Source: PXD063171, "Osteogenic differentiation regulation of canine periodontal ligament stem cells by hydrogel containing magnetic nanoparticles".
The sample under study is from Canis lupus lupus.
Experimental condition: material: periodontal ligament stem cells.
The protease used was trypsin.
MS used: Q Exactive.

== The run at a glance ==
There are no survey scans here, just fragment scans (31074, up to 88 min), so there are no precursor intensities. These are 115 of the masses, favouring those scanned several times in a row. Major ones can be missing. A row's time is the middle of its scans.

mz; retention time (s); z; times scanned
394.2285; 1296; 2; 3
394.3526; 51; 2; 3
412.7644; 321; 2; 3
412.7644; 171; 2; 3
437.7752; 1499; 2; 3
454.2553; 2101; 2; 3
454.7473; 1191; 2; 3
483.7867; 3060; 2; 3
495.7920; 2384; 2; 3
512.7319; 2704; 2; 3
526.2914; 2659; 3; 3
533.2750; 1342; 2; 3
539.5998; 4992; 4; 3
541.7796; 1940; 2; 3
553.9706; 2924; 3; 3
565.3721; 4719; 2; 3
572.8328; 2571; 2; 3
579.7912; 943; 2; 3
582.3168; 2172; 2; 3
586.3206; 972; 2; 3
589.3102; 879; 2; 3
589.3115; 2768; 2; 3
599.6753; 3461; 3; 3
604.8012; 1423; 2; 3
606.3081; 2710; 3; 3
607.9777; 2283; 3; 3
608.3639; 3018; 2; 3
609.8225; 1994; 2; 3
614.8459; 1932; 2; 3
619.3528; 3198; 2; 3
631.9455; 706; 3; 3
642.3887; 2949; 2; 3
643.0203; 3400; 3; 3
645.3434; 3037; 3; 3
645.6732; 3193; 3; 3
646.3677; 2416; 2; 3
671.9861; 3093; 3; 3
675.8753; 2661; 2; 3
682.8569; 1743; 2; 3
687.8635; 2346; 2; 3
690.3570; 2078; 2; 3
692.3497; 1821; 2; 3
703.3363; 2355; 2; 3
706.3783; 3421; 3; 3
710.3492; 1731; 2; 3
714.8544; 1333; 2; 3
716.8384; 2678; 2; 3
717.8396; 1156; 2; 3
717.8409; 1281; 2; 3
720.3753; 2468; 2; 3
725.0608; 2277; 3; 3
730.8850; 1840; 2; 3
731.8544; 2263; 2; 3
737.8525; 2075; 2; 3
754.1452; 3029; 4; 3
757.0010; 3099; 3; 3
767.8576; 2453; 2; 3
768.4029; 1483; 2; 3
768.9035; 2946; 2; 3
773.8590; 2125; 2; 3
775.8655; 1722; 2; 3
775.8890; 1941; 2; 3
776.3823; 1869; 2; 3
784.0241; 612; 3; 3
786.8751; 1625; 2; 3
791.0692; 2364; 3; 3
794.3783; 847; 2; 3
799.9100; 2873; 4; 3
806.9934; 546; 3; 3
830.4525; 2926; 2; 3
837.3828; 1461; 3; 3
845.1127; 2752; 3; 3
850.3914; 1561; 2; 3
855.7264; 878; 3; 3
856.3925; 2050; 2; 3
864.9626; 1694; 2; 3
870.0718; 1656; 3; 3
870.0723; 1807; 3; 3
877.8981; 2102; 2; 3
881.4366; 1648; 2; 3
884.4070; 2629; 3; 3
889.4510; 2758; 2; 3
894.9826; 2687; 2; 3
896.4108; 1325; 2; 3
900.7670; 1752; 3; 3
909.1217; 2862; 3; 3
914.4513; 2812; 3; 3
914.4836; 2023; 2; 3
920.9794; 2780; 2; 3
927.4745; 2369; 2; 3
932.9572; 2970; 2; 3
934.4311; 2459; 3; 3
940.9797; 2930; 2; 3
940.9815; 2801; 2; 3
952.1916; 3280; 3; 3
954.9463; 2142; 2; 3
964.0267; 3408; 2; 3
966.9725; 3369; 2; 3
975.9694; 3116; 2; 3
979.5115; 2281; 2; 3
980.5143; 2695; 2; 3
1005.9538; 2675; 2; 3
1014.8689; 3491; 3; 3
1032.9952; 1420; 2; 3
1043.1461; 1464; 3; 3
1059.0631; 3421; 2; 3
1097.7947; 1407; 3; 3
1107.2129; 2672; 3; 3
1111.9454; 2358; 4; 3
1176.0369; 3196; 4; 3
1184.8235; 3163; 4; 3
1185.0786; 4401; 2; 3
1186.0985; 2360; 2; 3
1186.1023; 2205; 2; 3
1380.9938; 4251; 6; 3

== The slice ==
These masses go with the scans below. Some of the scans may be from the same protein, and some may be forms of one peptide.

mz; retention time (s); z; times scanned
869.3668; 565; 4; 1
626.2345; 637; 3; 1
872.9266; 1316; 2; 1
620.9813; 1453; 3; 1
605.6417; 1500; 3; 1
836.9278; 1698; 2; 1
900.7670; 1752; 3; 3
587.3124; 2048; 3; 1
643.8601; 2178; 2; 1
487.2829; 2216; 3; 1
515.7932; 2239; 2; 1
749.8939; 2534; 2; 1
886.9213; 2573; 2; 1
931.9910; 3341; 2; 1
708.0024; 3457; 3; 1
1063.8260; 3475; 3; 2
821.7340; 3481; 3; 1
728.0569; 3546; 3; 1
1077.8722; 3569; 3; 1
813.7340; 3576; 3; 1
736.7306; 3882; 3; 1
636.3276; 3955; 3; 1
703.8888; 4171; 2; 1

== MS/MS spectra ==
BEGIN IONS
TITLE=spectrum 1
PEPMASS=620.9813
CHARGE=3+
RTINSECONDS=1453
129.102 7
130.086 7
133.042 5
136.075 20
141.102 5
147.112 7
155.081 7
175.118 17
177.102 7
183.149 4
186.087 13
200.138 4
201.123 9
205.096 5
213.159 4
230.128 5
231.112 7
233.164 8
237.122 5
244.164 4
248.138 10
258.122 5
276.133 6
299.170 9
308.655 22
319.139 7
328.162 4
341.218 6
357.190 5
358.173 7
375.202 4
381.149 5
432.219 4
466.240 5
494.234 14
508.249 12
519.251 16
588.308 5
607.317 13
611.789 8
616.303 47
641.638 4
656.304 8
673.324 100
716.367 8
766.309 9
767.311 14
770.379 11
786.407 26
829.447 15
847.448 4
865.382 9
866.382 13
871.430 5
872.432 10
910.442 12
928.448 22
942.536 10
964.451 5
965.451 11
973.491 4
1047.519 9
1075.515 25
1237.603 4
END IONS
Peptide: GGEHLLYTGFLGPSQER
P(correct): 0.99
Not ruled out: nothing close
Source protein: Angiotensin II receptor associated protein (AGTRAP, A0A8C0Q9G4)
Assigned peaks: [(136.075, "Imm-Y"), (155.081, "int. GP"), (175.118, "y1"), (177.102, "int. GF-CO"), (205.096, "int. GF"), (308.655, "y5++"), (328.162, "y6-H2O++"), (375.202, "int. GFLG"), (381.149, "b4"), (432.219, "y3"), (466.240, "a5"), (494.234, "b5"), (519.251, "y4"), (607.317, "b6"), (616.303, "y5"), (673.324, "y6"), (770.379, "b7"), (786.407, "y7"), (871.430, "b8"), (910.442, "b9-H2O"), (928.448, "b9"), (1047.519, "a10"), (1075.515, "b10")]

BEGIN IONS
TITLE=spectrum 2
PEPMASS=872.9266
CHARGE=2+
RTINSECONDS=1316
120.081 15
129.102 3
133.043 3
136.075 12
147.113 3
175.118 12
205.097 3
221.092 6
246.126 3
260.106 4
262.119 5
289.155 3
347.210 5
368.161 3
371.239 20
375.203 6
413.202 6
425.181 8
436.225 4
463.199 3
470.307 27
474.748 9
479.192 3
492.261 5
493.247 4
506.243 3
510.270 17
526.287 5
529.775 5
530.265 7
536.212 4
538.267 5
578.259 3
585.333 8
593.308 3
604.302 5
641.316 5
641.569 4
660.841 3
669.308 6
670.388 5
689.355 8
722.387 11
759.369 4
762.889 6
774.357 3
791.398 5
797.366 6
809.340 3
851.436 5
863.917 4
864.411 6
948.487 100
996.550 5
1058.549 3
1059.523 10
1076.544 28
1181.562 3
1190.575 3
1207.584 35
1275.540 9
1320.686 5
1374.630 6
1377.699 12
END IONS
Peptide: YGFGLMQPEHDVPVR
P(correct): 0.99
Not ruled out: nothing close
Source protein: Prostacyclin synthase (PTGIS, A0A8C0PCP8)
Assigned peaks: [(120.081, "Imm-F"), (136.075, "Imm-Y"), (175.118, "y1"), (205.097, "int. GF"), (221.092, "b2"), (260.106, "int. MQ"), (262.119, "int. GFG"), (368.161, "b3"), (371.239, "y3"), (375.203, "int. GFGL"), (425.181, "b4"), (470.307, "y4"), (474.748, "y8++"), (510.270, "a5"), (529.775, "y9-H2O++"), (530.265, "y9-NH3++"), (538.267, "b5"), (578.259, "int. PEHDV"), (585.333, "y5"), (604.302, "y10++"), (641.316, "a6"), (660.841, "y11++"), (669.308, "b6"), (689.355, "y12++"), (722.387, "y6"), (762.889, "y13++"), (791.398, "y14++"), (797.366, "b7"), (851.436, "y7"), (863.917, "precursor-H2O++"), (864.411, "precursor-NH3++"), (948.487, "y8"), (1058.549, "y9-H2O"), (1059.523, "y9-NH3"), (1076.544, "y9"), (1190.575, "y10-NH3"), (1207.584, "y10"), (1275.540, "b11"), (1320.686, "y11"), (1374.630, "b12"), (1377.699, "y12")]

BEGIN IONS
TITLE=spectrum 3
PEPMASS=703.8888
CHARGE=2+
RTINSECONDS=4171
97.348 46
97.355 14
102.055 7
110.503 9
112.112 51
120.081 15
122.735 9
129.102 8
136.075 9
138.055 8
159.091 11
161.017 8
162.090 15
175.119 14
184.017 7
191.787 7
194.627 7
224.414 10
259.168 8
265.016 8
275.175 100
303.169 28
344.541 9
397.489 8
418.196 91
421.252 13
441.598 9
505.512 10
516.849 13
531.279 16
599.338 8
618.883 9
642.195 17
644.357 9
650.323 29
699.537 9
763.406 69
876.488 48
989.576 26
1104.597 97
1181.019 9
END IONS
Peptide: [Delta:H(2)C(2)]-YLDLILNDFVR
P(correct): 0.85
Not ruled out: anything else (prob. 0.15)
Source protein: Lysine--tRNA ligase (KARS1, A0A8C0S9D2)
Assigned peaks: [(120.081, "Imm-F"), (136.075, "Imm-Y"), (162.090, "a1"), (175.119, "y1"), (275.175, "a2"), (303.169, "b2"), (418.196, "b3"), (421.252, "y3"), (531.279, "b4"), (644.357, "b5"), (650.323, "y5"), (763.406, "y6"), (876.488, "y7"), (989.576, "y8"), (1104.597, "y9")]

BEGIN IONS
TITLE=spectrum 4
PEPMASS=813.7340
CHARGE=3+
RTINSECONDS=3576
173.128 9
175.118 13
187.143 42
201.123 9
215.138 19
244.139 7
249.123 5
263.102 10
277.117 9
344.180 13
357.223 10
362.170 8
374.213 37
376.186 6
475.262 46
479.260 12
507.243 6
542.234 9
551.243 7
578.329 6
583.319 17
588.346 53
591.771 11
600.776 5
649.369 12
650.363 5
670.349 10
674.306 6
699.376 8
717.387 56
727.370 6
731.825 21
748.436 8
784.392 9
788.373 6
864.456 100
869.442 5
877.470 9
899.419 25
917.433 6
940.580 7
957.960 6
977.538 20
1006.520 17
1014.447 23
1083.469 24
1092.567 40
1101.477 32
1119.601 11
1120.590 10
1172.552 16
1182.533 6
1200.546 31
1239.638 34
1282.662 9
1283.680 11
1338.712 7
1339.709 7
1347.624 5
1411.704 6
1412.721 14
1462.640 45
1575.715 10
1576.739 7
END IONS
Peptide: SLPFYQKLHQHYDSSYRNR
P(correct): 0.35
Not ruled out: anything else (prob. 0.65)
Source protein: Myomesin-1 (MYOM1, A0A8C0MVW4), if the peptide is right
Assigned peaks: [(173.128, "a2"), (175.118, "y1"), (201.123, "b2"), (731.825, "y11++"), (788.373, "y12++"), (864.456, "b7"), (977.538, "b8"), (1462.640, "y11"), (1575.715, "y12")]

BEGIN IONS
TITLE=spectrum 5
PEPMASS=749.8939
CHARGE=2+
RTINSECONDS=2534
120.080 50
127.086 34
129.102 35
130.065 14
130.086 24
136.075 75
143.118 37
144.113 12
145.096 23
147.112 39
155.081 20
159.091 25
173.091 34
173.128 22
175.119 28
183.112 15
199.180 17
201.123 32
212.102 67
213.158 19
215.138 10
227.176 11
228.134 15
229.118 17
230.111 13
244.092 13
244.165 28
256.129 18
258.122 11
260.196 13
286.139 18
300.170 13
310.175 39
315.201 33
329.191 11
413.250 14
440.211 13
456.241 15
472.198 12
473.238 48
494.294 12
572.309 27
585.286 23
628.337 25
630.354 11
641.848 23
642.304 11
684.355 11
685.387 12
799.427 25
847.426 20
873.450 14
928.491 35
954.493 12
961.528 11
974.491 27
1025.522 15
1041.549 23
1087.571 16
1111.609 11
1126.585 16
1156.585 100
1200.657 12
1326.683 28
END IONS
Peptide: ATGIDLENIVYYK
P(correct): 0.99
Not ruled out: nothing close
Source protein: [F-actin]-monooxygenase MICAL1 (MICAL1, A0A8C0SD66)
Assigned peaks: [(129.102, "y1-H2O"), (130.086, "y1-NH3"), (136.075, "Imm-Y"), (145.096, "a2"), (147.112, "y1"), (155.081, "b2-H2O"), (173.091, "b2"), (201.123, "int. ID-CO"), (212.102, "b3-H2O"), (213.158, "int. IV"), (228.134, "int. NI"), (229.118, "int. ID"), (230.111, "b3"), (244.092, "int. EN"), (286.139, "int. GID"), (310.175, "y2"), (440.211, "b5-H2O"), (456.241, "int. ENIV"), (472.198, "int. DLEN"), (473.238, "y3"), (572.309, "y4"), (685.387, "y5"), (799.427, "y6"), (928.491, "y7"), (1041.549, "y8"), (1156.585, "y9"), (1326.683, "y11")]

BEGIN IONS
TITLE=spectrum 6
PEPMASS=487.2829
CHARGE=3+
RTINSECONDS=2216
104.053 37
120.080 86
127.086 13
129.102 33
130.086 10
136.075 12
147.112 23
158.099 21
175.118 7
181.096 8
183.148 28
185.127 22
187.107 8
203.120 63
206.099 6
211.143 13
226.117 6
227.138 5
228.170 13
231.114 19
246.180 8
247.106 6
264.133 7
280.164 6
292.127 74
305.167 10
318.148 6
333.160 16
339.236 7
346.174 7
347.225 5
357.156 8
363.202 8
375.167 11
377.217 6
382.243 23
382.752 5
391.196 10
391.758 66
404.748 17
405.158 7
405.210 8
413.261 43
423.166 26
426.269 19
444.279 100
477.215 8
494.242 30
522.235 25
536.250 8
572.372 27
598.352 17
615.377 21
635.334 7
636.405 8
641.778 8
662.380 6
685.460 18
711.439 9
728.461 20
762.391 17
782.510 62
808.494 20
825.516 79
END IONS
Peptide: MVSGFIPLK[Carbamyl]PTVK
P(correct): 0.90
Not ruled out: nothing close
Source protein: Alpha-2-macroglobulin (A2M, Q7SIH1, Bos taurus), a common contaminant
Assigned peaks: [(104.053, "Imm-M"), (120.080, "Imm-F"), (129.102, "y1-H2O"), (130.086, "y1-NH3"), (147.112, "y1"), (183.148, "int. IP-CO"), (187.107, "int. VS"), (203.120, "a2"), (211.143, "int. IP"), (228.170, "y2-H2O"), (231.114, "b2"), (246.180, "y2"), (292.127, "int. SGF"), (318.148, "b3"), (347.225, "y3"), (357.156, "b4-H2O"), (375.167, "b4"), (382.243, "int. PLK[Carbamyl]"), (391.196, "int. VSGF"), (404.748, "y7-NH3++"), (405.210, "int. SGFI"), (413.261, "y7++"), (426.269, "y4-H2O"), (444.279, "y4"), (494.242, "a5"), (522.235, "b5"), (598.352, "y5-NH3"), (615.377, "y5"), (711.439, "y6-NH3"), (728.461, "y6"), (808.494, "y7-NH3"), (825.516, "y7")]

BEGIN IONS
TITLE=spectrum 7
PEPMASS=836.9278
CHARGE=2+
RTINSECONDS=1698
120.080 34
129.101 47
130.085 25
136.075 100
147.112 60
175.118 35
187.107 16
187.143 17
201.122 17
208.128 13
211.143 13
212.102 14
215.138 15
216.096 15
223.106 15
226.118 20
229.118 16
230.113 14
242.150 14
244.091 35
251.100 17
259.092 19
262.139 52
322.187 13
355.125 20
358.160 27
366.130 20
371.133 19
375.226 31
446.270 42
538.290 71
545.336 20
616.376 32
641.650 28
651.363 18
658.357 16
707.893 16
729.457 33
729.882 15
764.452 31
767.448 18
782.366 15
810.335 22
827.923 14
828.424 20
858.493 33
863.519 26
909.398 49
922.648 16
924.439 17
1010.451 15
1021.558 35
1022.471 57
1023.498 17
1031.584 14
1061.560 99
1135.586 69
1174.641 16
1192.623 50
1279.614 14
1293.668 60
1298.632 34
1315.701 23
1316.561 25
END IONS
Peptide: [Formyl]-TEVSNNHVLIYLDK
P(correct): 0.85
Not ruled out: anything else (prob. 0.15)
Source protein: Alpha-2-macroglobulin (A2M, Q7SIH1, Bos taurus), a common contaminant
Assigned peaks: [(129.101, "y1-H2O"), (130.085, "y1-NH3"), (136.075, "Imm-Y"), (147.112, "y1"), (187.107, "int. VS"), (201.122, "int. EV-CO"), (229.118, "int. EV"), (259.092, "b2"), (262.139, "y2"), (358.160, "b3"), (375.226, "y3"), (538.290, "y4"), (651.363, "y5"), (658.357, "y11++"), (707.893, "y12++"), (764.452, "y6"), (810.335, "b7"), (827.923, "precursor-H2O++"), (828.424, "precursor-NH3++"), (863.519, "y7"), (909.398, "b8"), (1022.471, "b9"), (1135.586, "b10"), (1298.632, "b11"), (1315.701, "y11")]

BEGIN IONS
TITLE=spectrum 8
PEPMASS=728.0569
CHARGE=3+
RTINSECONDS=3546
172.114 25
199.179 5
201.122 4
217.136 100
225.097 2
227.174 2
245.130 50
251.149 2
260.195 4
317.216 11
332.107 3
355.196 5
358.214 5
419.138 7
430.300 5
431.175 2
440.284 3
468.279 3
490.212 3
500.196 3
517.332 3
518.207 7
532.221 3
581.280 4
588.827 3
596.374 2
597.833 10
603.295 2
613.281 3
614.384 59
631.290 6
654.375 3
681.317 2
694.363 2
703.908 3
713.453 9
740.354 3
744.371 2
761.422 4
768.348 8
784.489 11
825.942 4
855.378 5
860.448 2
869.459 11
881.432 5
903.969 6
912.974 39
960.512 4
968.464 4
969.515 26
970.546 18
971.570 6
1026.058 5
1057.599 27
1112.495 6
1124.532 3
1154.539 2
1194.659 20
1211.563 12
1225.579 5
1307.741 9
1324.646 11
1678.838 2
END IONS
Peptide: MLISSEDVLHSWAVPSLGLK
P(correct): 0.99
Not ruled out: nothing close
Source protein: Cytochrome c oxidase subunit 2 (MT-CO2, P67780)
Assigned peaks: [(199.179, "int. LI-CO"), (201.122, "int. IS"), (217.136, "a2"), (225.097, "int. HS"), (227.174, "int. LI"), (245.130, "b2"), (251.149, "int. LH"), (260.195, "y2"), (317.216, "y3"), (332.107, "int. SED"), (355.196, "int. AVPS"), (358.214, "b3"), (419.138, "int. SSED"), (430.300, "y4"), (431.175, "int. SEDV"), (468.279, "int. PSLGL"), (517.332, "y5"), (588.827, "y11-H2O++"), (596.374, "y6-H2O"), (597.833, "y11++"), (614.384, "y6"), (654.375, "y12++"), (703.908, "y13++"), (713.453, "y7"), (761.422, "y14++"), (784.489, "y8"), (825.942, "y15++"), (860.448, "y16-H2O++"), (869.459, "y16++"), (903.969, "y17-H2O++"), (912.974, "y17++"), (960.512, "y18-H2O++"), (969.515, "y18++"), (1026.058, "y19++"), (1057.599, "y10"), (1194.659, "y11"), (1307.741, "y12")]

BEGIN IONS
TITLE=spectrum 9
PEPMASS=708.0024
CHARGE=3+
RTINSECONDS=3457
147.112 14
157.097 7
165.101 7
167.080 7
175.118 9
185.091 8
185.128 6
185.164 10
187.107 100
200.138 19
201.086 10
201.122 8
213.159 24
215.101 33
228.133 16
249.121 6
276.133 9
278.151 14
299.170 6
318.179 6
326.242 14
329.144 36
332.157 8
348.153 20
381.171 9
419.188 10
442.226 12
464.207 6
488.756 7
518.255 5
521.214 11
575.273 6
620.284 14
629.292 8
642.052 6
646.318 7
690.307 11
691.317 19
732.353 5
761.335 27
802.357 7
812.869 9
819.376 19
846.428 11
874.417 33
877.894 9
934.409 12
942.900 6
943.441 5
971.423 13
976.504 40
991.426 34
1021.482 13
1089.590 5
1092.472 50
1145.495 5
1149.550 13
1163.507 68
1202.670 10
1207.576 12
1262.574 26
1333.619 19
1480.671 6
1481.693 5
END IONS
Peptide: unidentified

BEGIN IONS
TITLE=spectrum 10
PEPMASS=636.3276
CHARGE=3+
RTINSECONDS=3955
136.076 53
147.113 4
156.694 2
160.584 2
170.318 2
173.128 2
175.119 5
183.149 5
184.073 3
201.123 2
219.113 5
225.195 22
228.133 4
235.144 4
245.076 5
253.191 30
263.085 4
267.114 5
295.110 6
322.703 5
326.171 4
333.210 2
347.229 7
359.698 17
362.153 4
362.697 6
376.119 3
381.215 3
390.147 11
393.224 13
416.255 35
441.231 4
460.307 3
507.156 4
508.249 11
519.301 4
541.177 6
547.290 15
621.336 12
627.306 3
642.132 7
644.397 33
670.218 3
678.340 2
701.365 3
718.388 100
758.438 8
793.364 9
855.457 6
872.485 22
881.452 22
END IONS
Peptide: [Delta:H(2)C(2)]-ILYMMDEINNPSLTVK
P(correct): 0.90
Not ruled out: nothing close
Source protein: Cytochrome c oxidase subunit 2 (MT-CO2, P67780)
Assigned peaks: [(136.076, "Imm-Y"), (147.113, "y1"), (173.128, "int. SL-CO"), (201.123, "int. SL"), (225.195, "a2"), (228.133, "int. IN"), (245.076, "int. DE"), (253.191, "b2"), (267.114, "int. YM-CO"), (295.110, "int. YM"), (322.703, "y6++"), (347.229, "y3"), (376.119, "int. MDE"), (416.255, "b3"), (507.156, "int. MMDE"), (519.301, "a4"), (541.177, "int. YMMD"), (547.290, "b4"), (644.397, "y6"), (678.340, "b5"), (758.438, "y7"), (793.364, "b6"), (855.457, "y8-NH3"), (872.485, "y8")]

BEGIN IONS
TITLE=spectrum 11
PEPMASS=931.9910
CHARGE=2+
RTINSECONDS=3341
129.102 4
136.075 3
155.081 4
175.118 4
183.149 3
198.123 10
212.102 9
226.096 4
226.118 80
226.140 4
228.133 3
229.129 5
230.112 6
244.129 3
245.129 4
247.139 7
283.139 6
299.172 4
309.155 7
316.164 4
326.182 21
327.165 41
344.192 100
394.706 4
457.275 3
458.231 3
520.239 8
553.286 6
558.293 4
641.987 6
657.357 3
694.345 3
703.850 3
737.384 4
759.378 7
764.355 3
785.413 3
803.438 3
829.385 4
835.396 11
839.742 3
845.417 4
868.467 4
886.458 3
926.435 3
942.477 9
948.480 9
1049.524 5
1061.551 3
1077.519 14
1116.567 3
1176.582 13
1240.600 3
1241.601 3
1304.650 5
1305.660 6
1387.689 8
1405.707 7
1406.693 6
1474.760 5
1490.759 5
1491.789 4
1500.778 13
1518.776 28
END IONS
Peptide: KDEFPFALEVQTLPQT
P(correct): 0.90
Not ruled out: nothing close
Source protein: Alpha-2-macroglobulin (A2M, Q7SIH1, Bos taurus), a common contaminant
Assigned peaks: [(226.118, "b2-H2O"), (228.133, "int. VQ"), (230.112, "y2-H2O"), (244.129, "b2"), (245.129, "int. FP"), (316.164, "int. PFA"), (327.165, "y3-H2O"), (520.239, "b4"), (558.293, "int. PFALE"), (657.357, "int. PFALEV"), (694.345, "b12-H2O++"), (764.355, "b6"), (835.396, "b7"), (948.480, "b8"), (1049.524, "a9"), (1077.519, "b9"), (1176.582, "b10"), (1304.650, "b11"), (1305.660, "b11 13C"), (1387.689, "b12-H2O"), (1405.707, "b12"), (1500.778, "b13-H2O"), (1518.776, "b13")]

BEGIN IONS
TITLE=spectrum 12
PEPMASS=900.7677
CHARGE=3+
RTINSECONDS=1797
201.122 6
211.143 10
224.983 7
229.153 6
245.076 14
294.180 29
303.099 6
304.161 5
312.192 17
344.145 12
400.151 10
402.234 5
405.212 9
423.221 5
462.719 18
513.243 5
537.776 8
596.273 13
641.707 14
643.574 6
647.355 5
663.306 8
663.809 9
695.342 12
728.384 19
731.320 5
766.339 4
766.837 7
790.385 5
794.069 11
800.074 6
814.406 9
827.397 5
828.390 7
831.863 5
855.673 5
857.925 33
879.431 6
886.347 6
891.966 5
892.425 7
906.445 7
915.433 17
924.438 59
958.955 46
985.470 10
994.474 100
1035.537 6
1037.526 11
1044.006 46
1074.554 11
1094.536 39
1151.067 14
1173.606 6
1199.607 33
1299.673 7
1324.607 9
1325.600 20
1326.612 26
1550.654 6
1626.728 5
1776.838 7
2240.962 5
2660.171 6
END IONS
Peptide: [Acetyl]-MEPLTVASDSGDRPGAPATSGLSASQR
P(correct): 0.90
Not ruled out: nothing close
Source protein: Guided entry of tail-anchored proteins factor (CAMLG, A0A8C0ML22)
Assigned peaks: [(201.122, "int. TV"), (211.143, "int. PL"), (294.180, "int. PLT-H2O"), (303.099, "b2"), (312.192, "int. PLT"), (400.151, "b3"), (513.243, "b4"), (537.776, "y11++"), (596.273, "b5-H2O"), (695.342, "b6-H2O"), (728.384, "y15++"), (814.406, "y17++"), (857.925, "y18++"), (906.445, "y19-H2O++"), (915.433, "y19++"), (958.955, "y20++"), (985.470, "y21-H2O++"), (994.474, "y21++"), (1044.006, "y22++"), (1074.554, "y11"), (1094.536, "y23++"), (1151.067, "y24++"), (1199.607, "y25++"), (1299.673, "y14"), (1626.728, "b16"), (1776.838, "b18-H2O")]

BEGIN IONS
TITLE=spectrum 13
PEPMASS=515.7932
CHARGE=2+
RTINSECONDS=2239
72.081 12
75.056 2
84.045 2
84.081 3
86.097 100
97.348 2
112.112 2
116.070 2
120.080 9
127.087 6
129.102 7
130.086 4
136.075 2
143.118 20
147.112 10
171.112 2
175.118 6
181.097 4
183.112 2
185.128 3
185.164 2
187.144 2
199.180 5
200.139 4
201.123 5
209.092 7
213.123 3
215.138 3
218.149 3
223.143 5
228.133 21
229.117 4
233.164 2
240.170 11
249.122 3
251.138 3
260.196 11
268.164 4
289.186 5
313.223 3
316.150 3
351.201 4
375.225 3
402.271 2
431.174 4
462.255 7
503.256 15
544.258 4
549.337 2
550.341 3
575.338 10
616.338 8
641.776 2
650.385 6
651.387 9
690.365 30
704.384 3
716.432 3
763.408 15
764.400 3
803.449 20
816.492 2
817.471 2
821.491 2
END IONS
Peptide: GGLLDLSDLK
P(correct): 0.99
Not ruled out: nothing close
Source protein: Stearoyl-CoA desaturase (SCD, A0A8P0PLF0)
Assigned peaks: [(84.081, "Imm-K-NH3"), (86.097, "Imm-L/I"), (129.102, "y1-H2O"), (130.086, "y1-NH3"), (143.118, "int. GL-CO"), (147.112, "y1"), (171.112, "int. GL"), (183.112, "int. LS-H2O"), (200.139, "a3"), (201.123, "int. LS"), (228.133, "b3"), (229.117, "int. LD"), (260.196, "y2"), (316.150, "int. DLS"), (375.225, "y3"), (431.174, "int. DLSD"), (462.255, "y4"), (575.338, "y5"), (690.365, "y6"), (803.449, "y7")]

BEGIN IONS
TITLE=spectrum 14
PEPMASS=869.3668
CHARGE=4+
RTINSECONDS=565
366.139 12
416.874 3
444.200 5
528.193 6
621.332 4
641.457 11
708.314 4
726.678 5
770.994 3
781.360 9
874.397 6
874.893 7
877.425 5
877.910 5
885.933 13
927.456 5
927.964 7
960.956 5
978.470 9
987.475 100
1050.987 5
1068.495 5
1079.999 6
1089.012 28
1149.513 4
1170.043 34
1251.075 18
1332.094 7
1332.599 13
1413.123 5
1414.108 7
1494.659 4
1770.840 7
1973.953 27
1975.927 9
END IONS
Peptide: no reliable match

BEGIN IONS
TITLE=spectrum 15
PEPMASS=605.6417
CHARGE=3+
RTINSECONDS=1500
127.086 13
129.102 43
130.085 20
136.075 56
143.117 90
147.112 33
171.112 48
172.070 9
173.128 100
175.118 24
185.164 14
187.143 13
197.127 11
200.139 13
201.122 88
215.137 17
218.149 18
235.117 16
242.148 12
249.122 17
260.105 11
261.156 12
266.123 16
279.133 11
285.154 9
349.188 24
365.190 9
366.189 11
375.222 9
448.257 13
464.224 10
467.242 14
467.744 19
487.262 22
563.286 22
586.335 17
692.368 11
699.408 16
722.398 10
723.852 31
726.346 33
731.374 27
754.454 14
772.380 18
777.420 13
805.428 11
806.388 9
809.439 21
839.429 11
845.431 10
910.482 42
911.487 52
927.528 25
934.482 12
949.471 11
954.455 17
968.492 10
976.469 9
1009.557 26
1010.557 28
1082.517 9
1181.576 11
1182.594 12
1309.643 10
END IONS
Peptide: AVTPHQVQDLYDVMAK
P(correct): 0.99
Not ruled out: nothing close
Source protein: [F-actin]-monooxygenase MICAL1 (MICAL1, A0A8C0SD66)
Assigned peaks: [(129.102, "y1-H2O"), (130.085, "y1-NH3"), (136.075, "Imm-Y"), (143.117, "a2"), (147.112, "y1"), (171.112, "b2"), (200.139, "y2-H2O"), (201.122, "y2-NH3"), (218.149, "y2"), (235.117, "int. PH"), (266.123, "int. HQ"), (349.188, "y3"), (365.190, "int. HQV"), (448.257, "y4"), (464.224, "int. TPHQ"), (563.286, "y5"), (723.852, "y12++"), (726.346, "y6"), (772.380, "y13++"), (839.429, "y7"), (954.455, "y8"), (1082.517, "y9"), (1181.576, "y10"), (1309.643, "y11")]

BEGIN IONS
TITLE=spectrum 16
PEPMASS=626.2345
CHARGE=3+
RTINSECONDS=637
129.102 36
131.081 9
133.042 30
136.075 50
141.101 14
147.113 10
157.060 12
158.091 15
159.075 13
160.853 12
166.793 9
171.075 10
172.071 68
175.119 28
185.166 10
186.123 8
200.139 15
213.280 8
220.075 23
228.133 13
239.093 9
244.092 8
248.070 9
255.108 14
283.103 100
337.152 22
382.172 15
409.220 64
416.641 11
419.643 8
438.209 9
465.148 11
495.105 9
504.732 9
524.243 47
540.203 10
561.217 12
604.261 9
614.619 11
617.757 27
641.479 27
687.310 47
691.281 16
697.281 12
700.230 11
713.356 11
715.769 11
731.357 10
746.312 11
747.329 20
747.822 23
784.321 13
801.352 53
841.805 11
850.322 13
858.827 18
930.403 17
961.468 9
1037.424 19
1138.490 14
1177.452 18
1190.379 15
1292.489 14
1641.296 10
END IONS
Peptide: C[Carbamidomethyl]SAEHDC[Carbamidomethyl]SENYDSFR
P(correct): 0.99
Not ruled out: nothing close
Source protein: Cell cycle progression 1 (CCPG1, A0A8C0NCQ9)
Assigned peaks: [(131.081, "int. SA-CO"), (133.042, "a1"), (136.075, "Imm-Y"), (158.091, "y1-NH3"), (159.075, "int. SA"), (175.119, "y1"), (220.075, "a2"), (244.092, "int. EN"), (248.070, "b2"), (409.220, "y3"), (465.148, "b8-H2O++"), (524.243, "y4"), (687.310, "y5"), (700.230, "b6"), (784.321, "y6-NH3"), (801.352, "y6"), (850.322, "y14-NH3++"), (858.827, "y14++"), (930.403, "y7"), (1177.452, "y9"), (1190.379, "b10"), (1292.489, "y10")]

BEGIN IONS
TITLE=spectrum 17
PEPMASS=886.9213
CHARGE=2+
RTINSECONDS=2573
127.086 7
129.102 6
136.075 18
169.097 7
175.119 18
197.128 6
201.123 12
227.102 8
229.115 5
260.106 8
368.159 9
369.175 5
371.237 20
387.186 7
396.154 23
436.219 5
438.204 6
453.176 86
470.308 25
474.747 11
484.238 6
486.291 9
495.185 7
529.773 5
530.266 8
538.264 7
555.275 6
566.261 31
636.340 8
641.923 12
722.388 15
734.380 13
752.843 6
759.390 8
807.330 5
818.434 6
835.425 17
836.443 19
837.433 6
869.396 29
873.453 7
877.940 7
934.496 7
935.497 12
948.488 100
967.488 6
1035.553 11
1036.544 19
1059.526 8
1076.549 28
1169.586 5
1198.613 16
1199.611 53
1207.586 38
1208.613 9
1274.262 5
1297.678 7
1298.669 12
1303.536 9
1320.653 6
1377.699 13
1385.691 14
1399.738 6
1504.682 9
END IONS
Compared with scan 2, the neutral mass is about 27.99 Da heavier. Recurring here: scan 2's y3, y4, y6, y8, y8++, y9, y10 and y12. Shifted by that mass: scan 2's b3 to 396.154, b4 to 453.176, b5 to 566.261, b11 to 1303.536.
Peptide: [Formyl]-YGFGLMQPEHDVPVR
P(correct): 0.90
Not ruled out: nothing close
Source protein: Prostacyclin synthase (PTGIS, A0A8C0PCP8)
Assigned peaks: [(136.075, "Imm-Y"), (175.119, "y1"), (197.128, "int. VP"), (227.102, "int. PE"), (260.106, "int. MQ"), (368.159, "a3"), (371.237, "y3"), (396.154, "b3"), (453.176, "b4"), (470.308, "y4"), (474.747, "y8++"), (529.773, "y9-H2O++"), (530.266, "y9-NH3++"), (538.264, "a5"), (566.261, "b5"), (722.388, "y6"), (948.488, "y8"), (1059.526, "y9-NH3"), (1076.549, "y9"), (1207.586, "y10"), (1303.536, "b11"), (1377.699, "y12")]

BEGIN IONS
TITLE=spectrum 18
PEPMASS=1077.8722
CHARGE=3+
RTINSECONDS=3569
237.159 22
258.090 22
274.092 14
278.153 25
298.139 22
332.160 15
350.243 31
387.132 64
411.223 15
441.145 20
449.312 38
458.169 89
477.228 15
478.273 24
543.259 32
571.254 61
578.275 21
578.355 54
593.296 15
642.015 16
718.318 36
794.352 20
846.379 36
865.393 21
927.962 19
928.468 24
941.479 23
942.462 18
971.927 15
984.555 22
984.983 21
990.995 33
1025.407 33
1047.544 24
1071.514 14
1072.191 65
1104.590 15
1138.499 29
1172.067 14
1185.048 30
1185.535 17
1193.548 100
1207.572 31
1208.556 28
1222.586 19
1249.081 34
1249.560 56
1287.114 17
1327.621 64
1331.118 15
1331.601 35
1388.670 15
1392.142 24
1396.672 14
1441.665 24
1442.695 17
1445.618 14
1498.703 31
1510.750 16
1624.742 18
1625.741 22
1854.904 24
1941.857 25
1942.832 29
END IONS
Peptide: LVGEFLETTC[Carbamidomethyl]INPTFIC[Carbamidomethyl]DHPQIMSPLAK
P(correct): 0.90
Not ruled out: nothing close
Source protein: Lysine--tRNA ligase (KARS1, A0A8C0S9D2)
Assigned peaks: [(927.962, "y16++"), (928.468, "y16++ 13C"), (984.555, "y9"), (984.983, "y17++"), (1072.191, "precursor-NH3+++"), (1104.590, "y10-NH3"), (1172.067, "y20++"), (1222.586, "y21++"), (1287.114, "y22++"), (1396.672, "y12"), (1498.703, "b26-H2O++"), (1854.904, "y16")]

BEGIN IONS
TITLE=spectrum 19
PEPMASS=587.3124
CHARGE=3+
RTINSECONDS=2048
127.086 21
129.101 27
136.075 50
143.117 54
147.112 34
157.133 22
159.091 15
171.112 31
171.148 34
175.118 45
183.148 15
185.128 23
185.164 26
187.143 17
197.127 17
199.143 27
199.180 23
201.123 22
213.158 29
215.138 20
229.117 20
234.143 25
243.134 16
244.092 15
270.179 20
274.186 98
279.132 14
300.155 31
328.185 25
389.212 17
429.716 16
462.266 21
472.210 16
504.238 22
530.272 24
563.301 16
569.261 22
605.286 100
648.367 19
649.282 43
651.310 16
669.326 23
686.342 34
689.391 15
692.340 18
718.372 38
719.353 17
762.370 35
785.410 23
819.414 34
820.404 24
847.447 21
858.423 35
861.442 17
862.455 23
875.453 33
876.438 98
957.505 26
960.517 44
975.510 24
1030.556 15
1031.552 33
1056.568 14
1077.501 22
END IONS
Peptide: ENK[Carbamyl]TAVVVGTITDDVR
P(correct): 0.85
Not ruled out: anything else (prob. 0.15)
Source protein: Large ribosomal subunit protein eL18 (RPL18, D0VWQ3)
Assigned peaks: [(175.118, "y1"), (244.092, "b2"), (270.179, "int. AVV"), (274.186, "y2"), (389.212, "y3"), (429.716, "y8-H2O++"), (504.238, "y4"), (569.261, "b5-H2O"), (605.286, "y5"), (686.342, "b6"), (718.372, "y6"), (785.410, "b7"), (819.414, "y7"), (858.423, "y8-H2O"), (876.438, "y8"), (957.505, "y9-H2O"), (975.510, "y9"), (1056.568, "y10-H2O")]

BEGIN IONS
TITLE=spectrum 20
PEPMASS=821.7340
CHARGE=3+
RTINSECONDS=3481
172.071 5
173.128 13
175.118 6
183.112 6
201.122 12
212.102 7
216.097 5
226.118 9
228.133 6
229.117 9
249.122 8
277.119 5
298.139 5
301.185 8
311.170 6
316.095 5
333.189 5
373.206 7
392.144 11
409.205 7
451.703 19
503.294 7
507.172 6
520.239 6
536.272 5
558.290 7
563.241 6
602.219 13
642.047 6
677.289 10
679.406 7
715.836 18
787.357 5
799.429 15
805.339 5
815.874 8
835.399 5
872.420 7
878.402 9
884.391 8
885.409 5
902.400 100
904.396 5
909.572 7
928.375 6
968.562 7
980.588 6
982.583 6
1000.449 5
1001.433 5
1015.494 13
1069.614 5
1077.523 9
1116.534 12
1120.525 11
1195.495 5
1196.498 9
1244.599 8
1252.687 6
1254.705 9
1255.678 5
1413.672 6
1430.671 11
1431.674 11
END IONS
Peptide: K[Carbamyl]DEFPFALEVQTLPQTC[Carbamidomethyl]DGPK
P(correct): 0.70
Not ruled out: [Carbamyl]-KDEFPFALEVQTLPQTC[Carbamidomethyl]DGPK (prob. 0.05); anything else (prob. 0.25)
Source protein: Alpha-2-macroglobulin (A2M, Q7SIH1, Bos taurus), a common contaminant, if the peptide is right
Assigned peaks (first sequence): [(301.185, "y3"), (392.144, "int. DEF"), (451.703, "y8++"), (558.290, "int. PFALE"), (563.241, "b4"), (602.219, "int. PQTC[Carbamidomethyl]D"), (677.289, "y6"), (805.339, "y7"), (878.402, "b7"), (884.391, "y8-H2O"), (902.400, "y8"), (1015.494, "y9"), (1116.534, "y10"), (1120.525, "b9"), (1244.599, "y11"), (1430.671, "b12-H2O"), (1431.674, "b12-NH3")]

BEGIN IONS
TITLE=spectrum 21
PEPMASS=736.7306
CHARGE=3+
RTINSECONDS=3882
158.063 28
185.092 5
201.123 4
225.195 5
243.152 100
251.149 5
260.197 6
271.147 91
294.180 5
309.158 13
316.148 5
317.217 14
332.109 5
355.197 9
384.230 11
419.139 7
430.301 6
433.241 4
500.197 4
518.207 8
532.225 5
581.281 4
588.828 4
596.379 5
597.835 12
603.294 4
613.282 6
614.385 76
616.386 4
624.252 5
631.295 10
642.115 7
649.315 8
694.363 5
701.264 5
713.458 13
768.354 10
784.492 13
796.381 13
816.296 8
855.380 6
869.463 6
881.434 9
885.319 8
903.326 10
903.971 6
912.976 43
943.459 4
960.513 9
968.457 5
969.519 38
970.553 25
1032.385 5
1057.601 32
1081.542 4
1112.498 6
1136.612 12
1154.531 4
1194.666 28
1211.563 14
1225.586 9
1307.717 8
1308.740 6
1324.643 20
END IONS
Compared with scan 8, the neutral mass is about 26.02 Da heavier. Recurring here: scan 8's y7, y8, y10, y11, y11++, y16++, y17++ and y18++. Shifted by that mass: that scan's b2 to 271.147, b3 to 384.230.
Peptide: [Delta:H(2)C(2)]-MLISSEDVLHSWAVPSLGLK
P(correct): 0.85
Not ruled out: anything else (prob. 0.15)
Source protein: Cytochrome c oxidase subunit 2 (MT-CO2, P67780)
Assigned peaks: [(158.063, "b1"), (185.092, "int. PS"), (201.123, "int. IS"), (243.152, "a2"), (251.149, "int. LH"), (260.197, "y2"), (271.147, "b2"), (317.217, "y3"), (332.109, "int. SED"), (355.197, "int. AVPS"), (384.230, "b3"), (419.139, "int. SSED"), (430.301, "y4"), (588.828, "y11-H2O++"), (596.379, "y6-H2O"), (597.835, "y11++"), (614.385, "y6"), (713.458, "y7"), (784.492, "y8"), (869.463, "y16++"), (903.971, "y17-H2O++"), (912.976, "y17++"), (960.513, "y18-H2O++"), (969.519, "y18++"), (1057.601, "y10"), (1194.666, "y11")]

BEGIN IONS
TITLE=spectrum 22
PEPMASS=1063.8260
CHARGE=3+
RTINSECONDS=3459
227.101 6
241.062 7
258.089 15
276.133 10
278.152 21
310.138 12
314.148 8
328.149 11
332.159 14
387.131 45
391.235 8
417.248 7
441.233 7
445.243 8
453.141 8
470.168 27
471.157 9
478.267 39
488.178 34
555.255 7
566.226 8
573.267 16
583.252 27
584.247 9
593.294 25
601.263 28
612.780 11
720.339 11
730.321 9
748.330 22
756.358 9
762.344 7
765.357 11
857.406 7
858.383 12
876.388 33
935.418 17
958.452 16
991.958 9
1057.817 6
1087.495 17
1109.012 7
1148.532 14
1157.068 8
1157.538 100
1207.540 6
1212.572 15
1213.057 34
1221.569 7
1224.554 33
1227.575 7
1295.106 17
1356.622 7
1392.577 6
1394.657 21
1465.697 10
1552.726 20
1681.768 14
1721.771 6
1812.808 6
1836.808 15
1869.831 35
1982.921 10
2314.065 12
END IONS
Peptide: no confident match
Some peaks fit a peptide that may have been co-isolated: C[Carbamidomethyl]PETLFQPSFIGMESAGIHETTYNSIMK, 3+, precursor 1063.50. Ions: b2 258.089, y2 278.152, b3 387.131, y3 391.235, y4 478.267, b4 488.178, b5 601.263, b6 748.330, b7 876.388, b10 1207.540

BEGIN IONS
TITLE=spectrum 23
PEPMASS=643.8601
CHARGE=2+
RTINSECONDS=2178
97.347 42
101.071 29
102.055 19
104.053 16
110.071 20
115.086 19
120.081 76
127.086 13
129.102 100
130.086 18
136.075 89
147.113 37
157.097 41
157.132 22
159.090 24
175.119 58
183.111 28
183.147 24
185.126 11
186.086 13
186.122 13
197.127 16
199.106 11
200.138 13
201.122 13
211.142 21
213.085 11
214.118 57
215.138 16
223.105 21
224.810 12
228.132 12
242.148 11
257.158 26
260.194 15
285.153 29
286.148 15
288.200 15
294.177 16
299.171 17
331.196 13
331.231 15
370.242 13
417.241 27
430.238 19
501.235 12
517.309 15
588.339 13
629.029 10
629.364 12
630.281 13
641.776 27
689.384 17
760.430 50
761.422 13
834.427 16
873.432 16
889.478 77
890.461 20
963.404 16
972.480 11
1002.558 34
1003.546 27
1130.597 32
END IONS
Peptide: GVGALEATAWALK
P(correct): 0.99
Not ruled out: nothing close
Source protein: [F-actin]-monooxygenase MICAL1 (MICAL1, A0A8C0SD66)
Assigned peaks: [(102.055, "Imm-E"), (129.102, "a2"), (130.086, "y1-NH3"), (147.113, "y1"), (157.097, "b2"), (159.090, "Imm-W"), (186.122, "a3"), (214.118, "b3"), (228.132, "int. VGA"), (242.148, "int. GAL"), (257.158, "a4"), (260.194, "y2"), (285.153, "b4"), (331.231, "y3"), (517.309, "y4"), (588.339, "y5"), (689.384, "y6"), (760.430, "y7"), (889.478, "y8"), (1002.558, "y9"), (1130.597, "y11")]

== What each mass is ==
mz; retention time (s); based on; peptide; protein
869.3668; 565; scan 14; unknown; -
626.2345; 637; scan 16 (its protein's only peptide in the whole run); C[Carbamidomethyl]SAEHDC[Carbamidomethyl]SENYDSFR; CCPG1 (rests on one peptide)
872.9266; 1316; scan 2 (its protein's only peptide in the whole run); YGFGLMQPEHDVPVR; PTGIS (rests on one peptide)
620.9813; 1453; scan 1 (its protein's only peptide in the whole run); GGEHLLYTGFLGPSQER; AGTRAP (rests on one peptide)
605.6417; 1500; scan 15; AVTPHQVQDLYDVMAK; MICAL1
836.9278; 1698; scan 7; [Formyl]-TEVSNNHVLIYLDK; A2M of Bos taurus, a contaminant
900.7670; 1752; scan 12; [Acetyl]-MEPLTVASDSGDRPGAPATSGLSASQR; CAMLG
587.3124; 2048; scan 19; ENK[Carbamyl]TAVVVGTITDDVR; RPL18
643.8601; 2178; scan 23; GVGALEATAWALK; MICAL1
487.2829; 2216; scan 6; MVSGFIPLK[Carbamyl]PTVK; A2M of Bos taurus, a contaminant
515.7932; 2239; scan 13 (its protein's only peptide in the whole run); GGLLDLSDLK; SCD (rests on one peptide)
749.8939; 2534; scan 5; ATGIDLENIVYYK; MICAL1
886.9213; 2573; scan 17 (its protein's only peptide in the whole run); [Formyl]-YGFGLMQPEHDVPVR; PTGIS (rests on one peptide)
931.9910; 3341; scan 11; KDEFPFALEVQTLPQT; A2M of Bos taurus, a contaminant
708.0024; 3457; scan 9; unknown; -
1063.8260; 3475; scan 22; unknown; -
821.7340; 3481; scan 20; K[Carbamyl]DEFPFALEVQTLPQTC[Carbamidomethyl]DGPK (uncertain); A2M of Bos taurus, a contaminant, if the peptide is right
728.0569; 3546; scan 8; MLISSEDVLHSWAVPSLGLK; MT-CO2
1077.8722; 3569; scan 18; LVGEFLETTC[Carbamidomethyl]INPTFIC[Carbamidomethyl]DHPQIMSPLAK; KARS1
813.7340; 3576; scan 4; SLPFYQKLHQHYDSSYRNR (only a guess); MYOM1, if the peptide is right
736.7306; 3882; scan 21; [Delta:H(2)C(2)]-MLISSEDVLHSWAVPSLGLK; MT-CO2
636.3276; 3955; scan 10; [Delta:H(2)C(2)]-ILYMMDEINNPSLTVK; MT-CO2
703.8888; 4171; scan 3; [Delta:H(2)C(2)]-YLDLILNDFVR; KARS1

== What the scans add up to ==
- Scans 3 and 18: 2 peptides of Lysine--tRNA ligase (KARS1, A0A8C0S9D2). These scans cover residues 259-269 and 475-502 of its 656 residues.
- Scans 5, 15 and 23: 3 peptides of [F-actin]-monooxygenase MICAL1 (MICAL1, A0A8C0SD66). These scans cover residues 311-323, 508-523 and 594-606 of its 1104 residues.
- Scans 6, 7 and 11: 3 peptides of Alpha-2-macroglobulin (A2M, Q7SIH1, Bos taurus), a common contaminant. These scans cover residues 1373-1388, 1422-1434 and 1444-1457 of its 1510 residues. Scan 20 may belong here too.
- Scans 8, 10 and 21: 2 peptides of Cytochrome c oxidase subunit 2 (MT-CO2, P67780). These scans cover residues 83-98 and 152-171 of its 227 residues.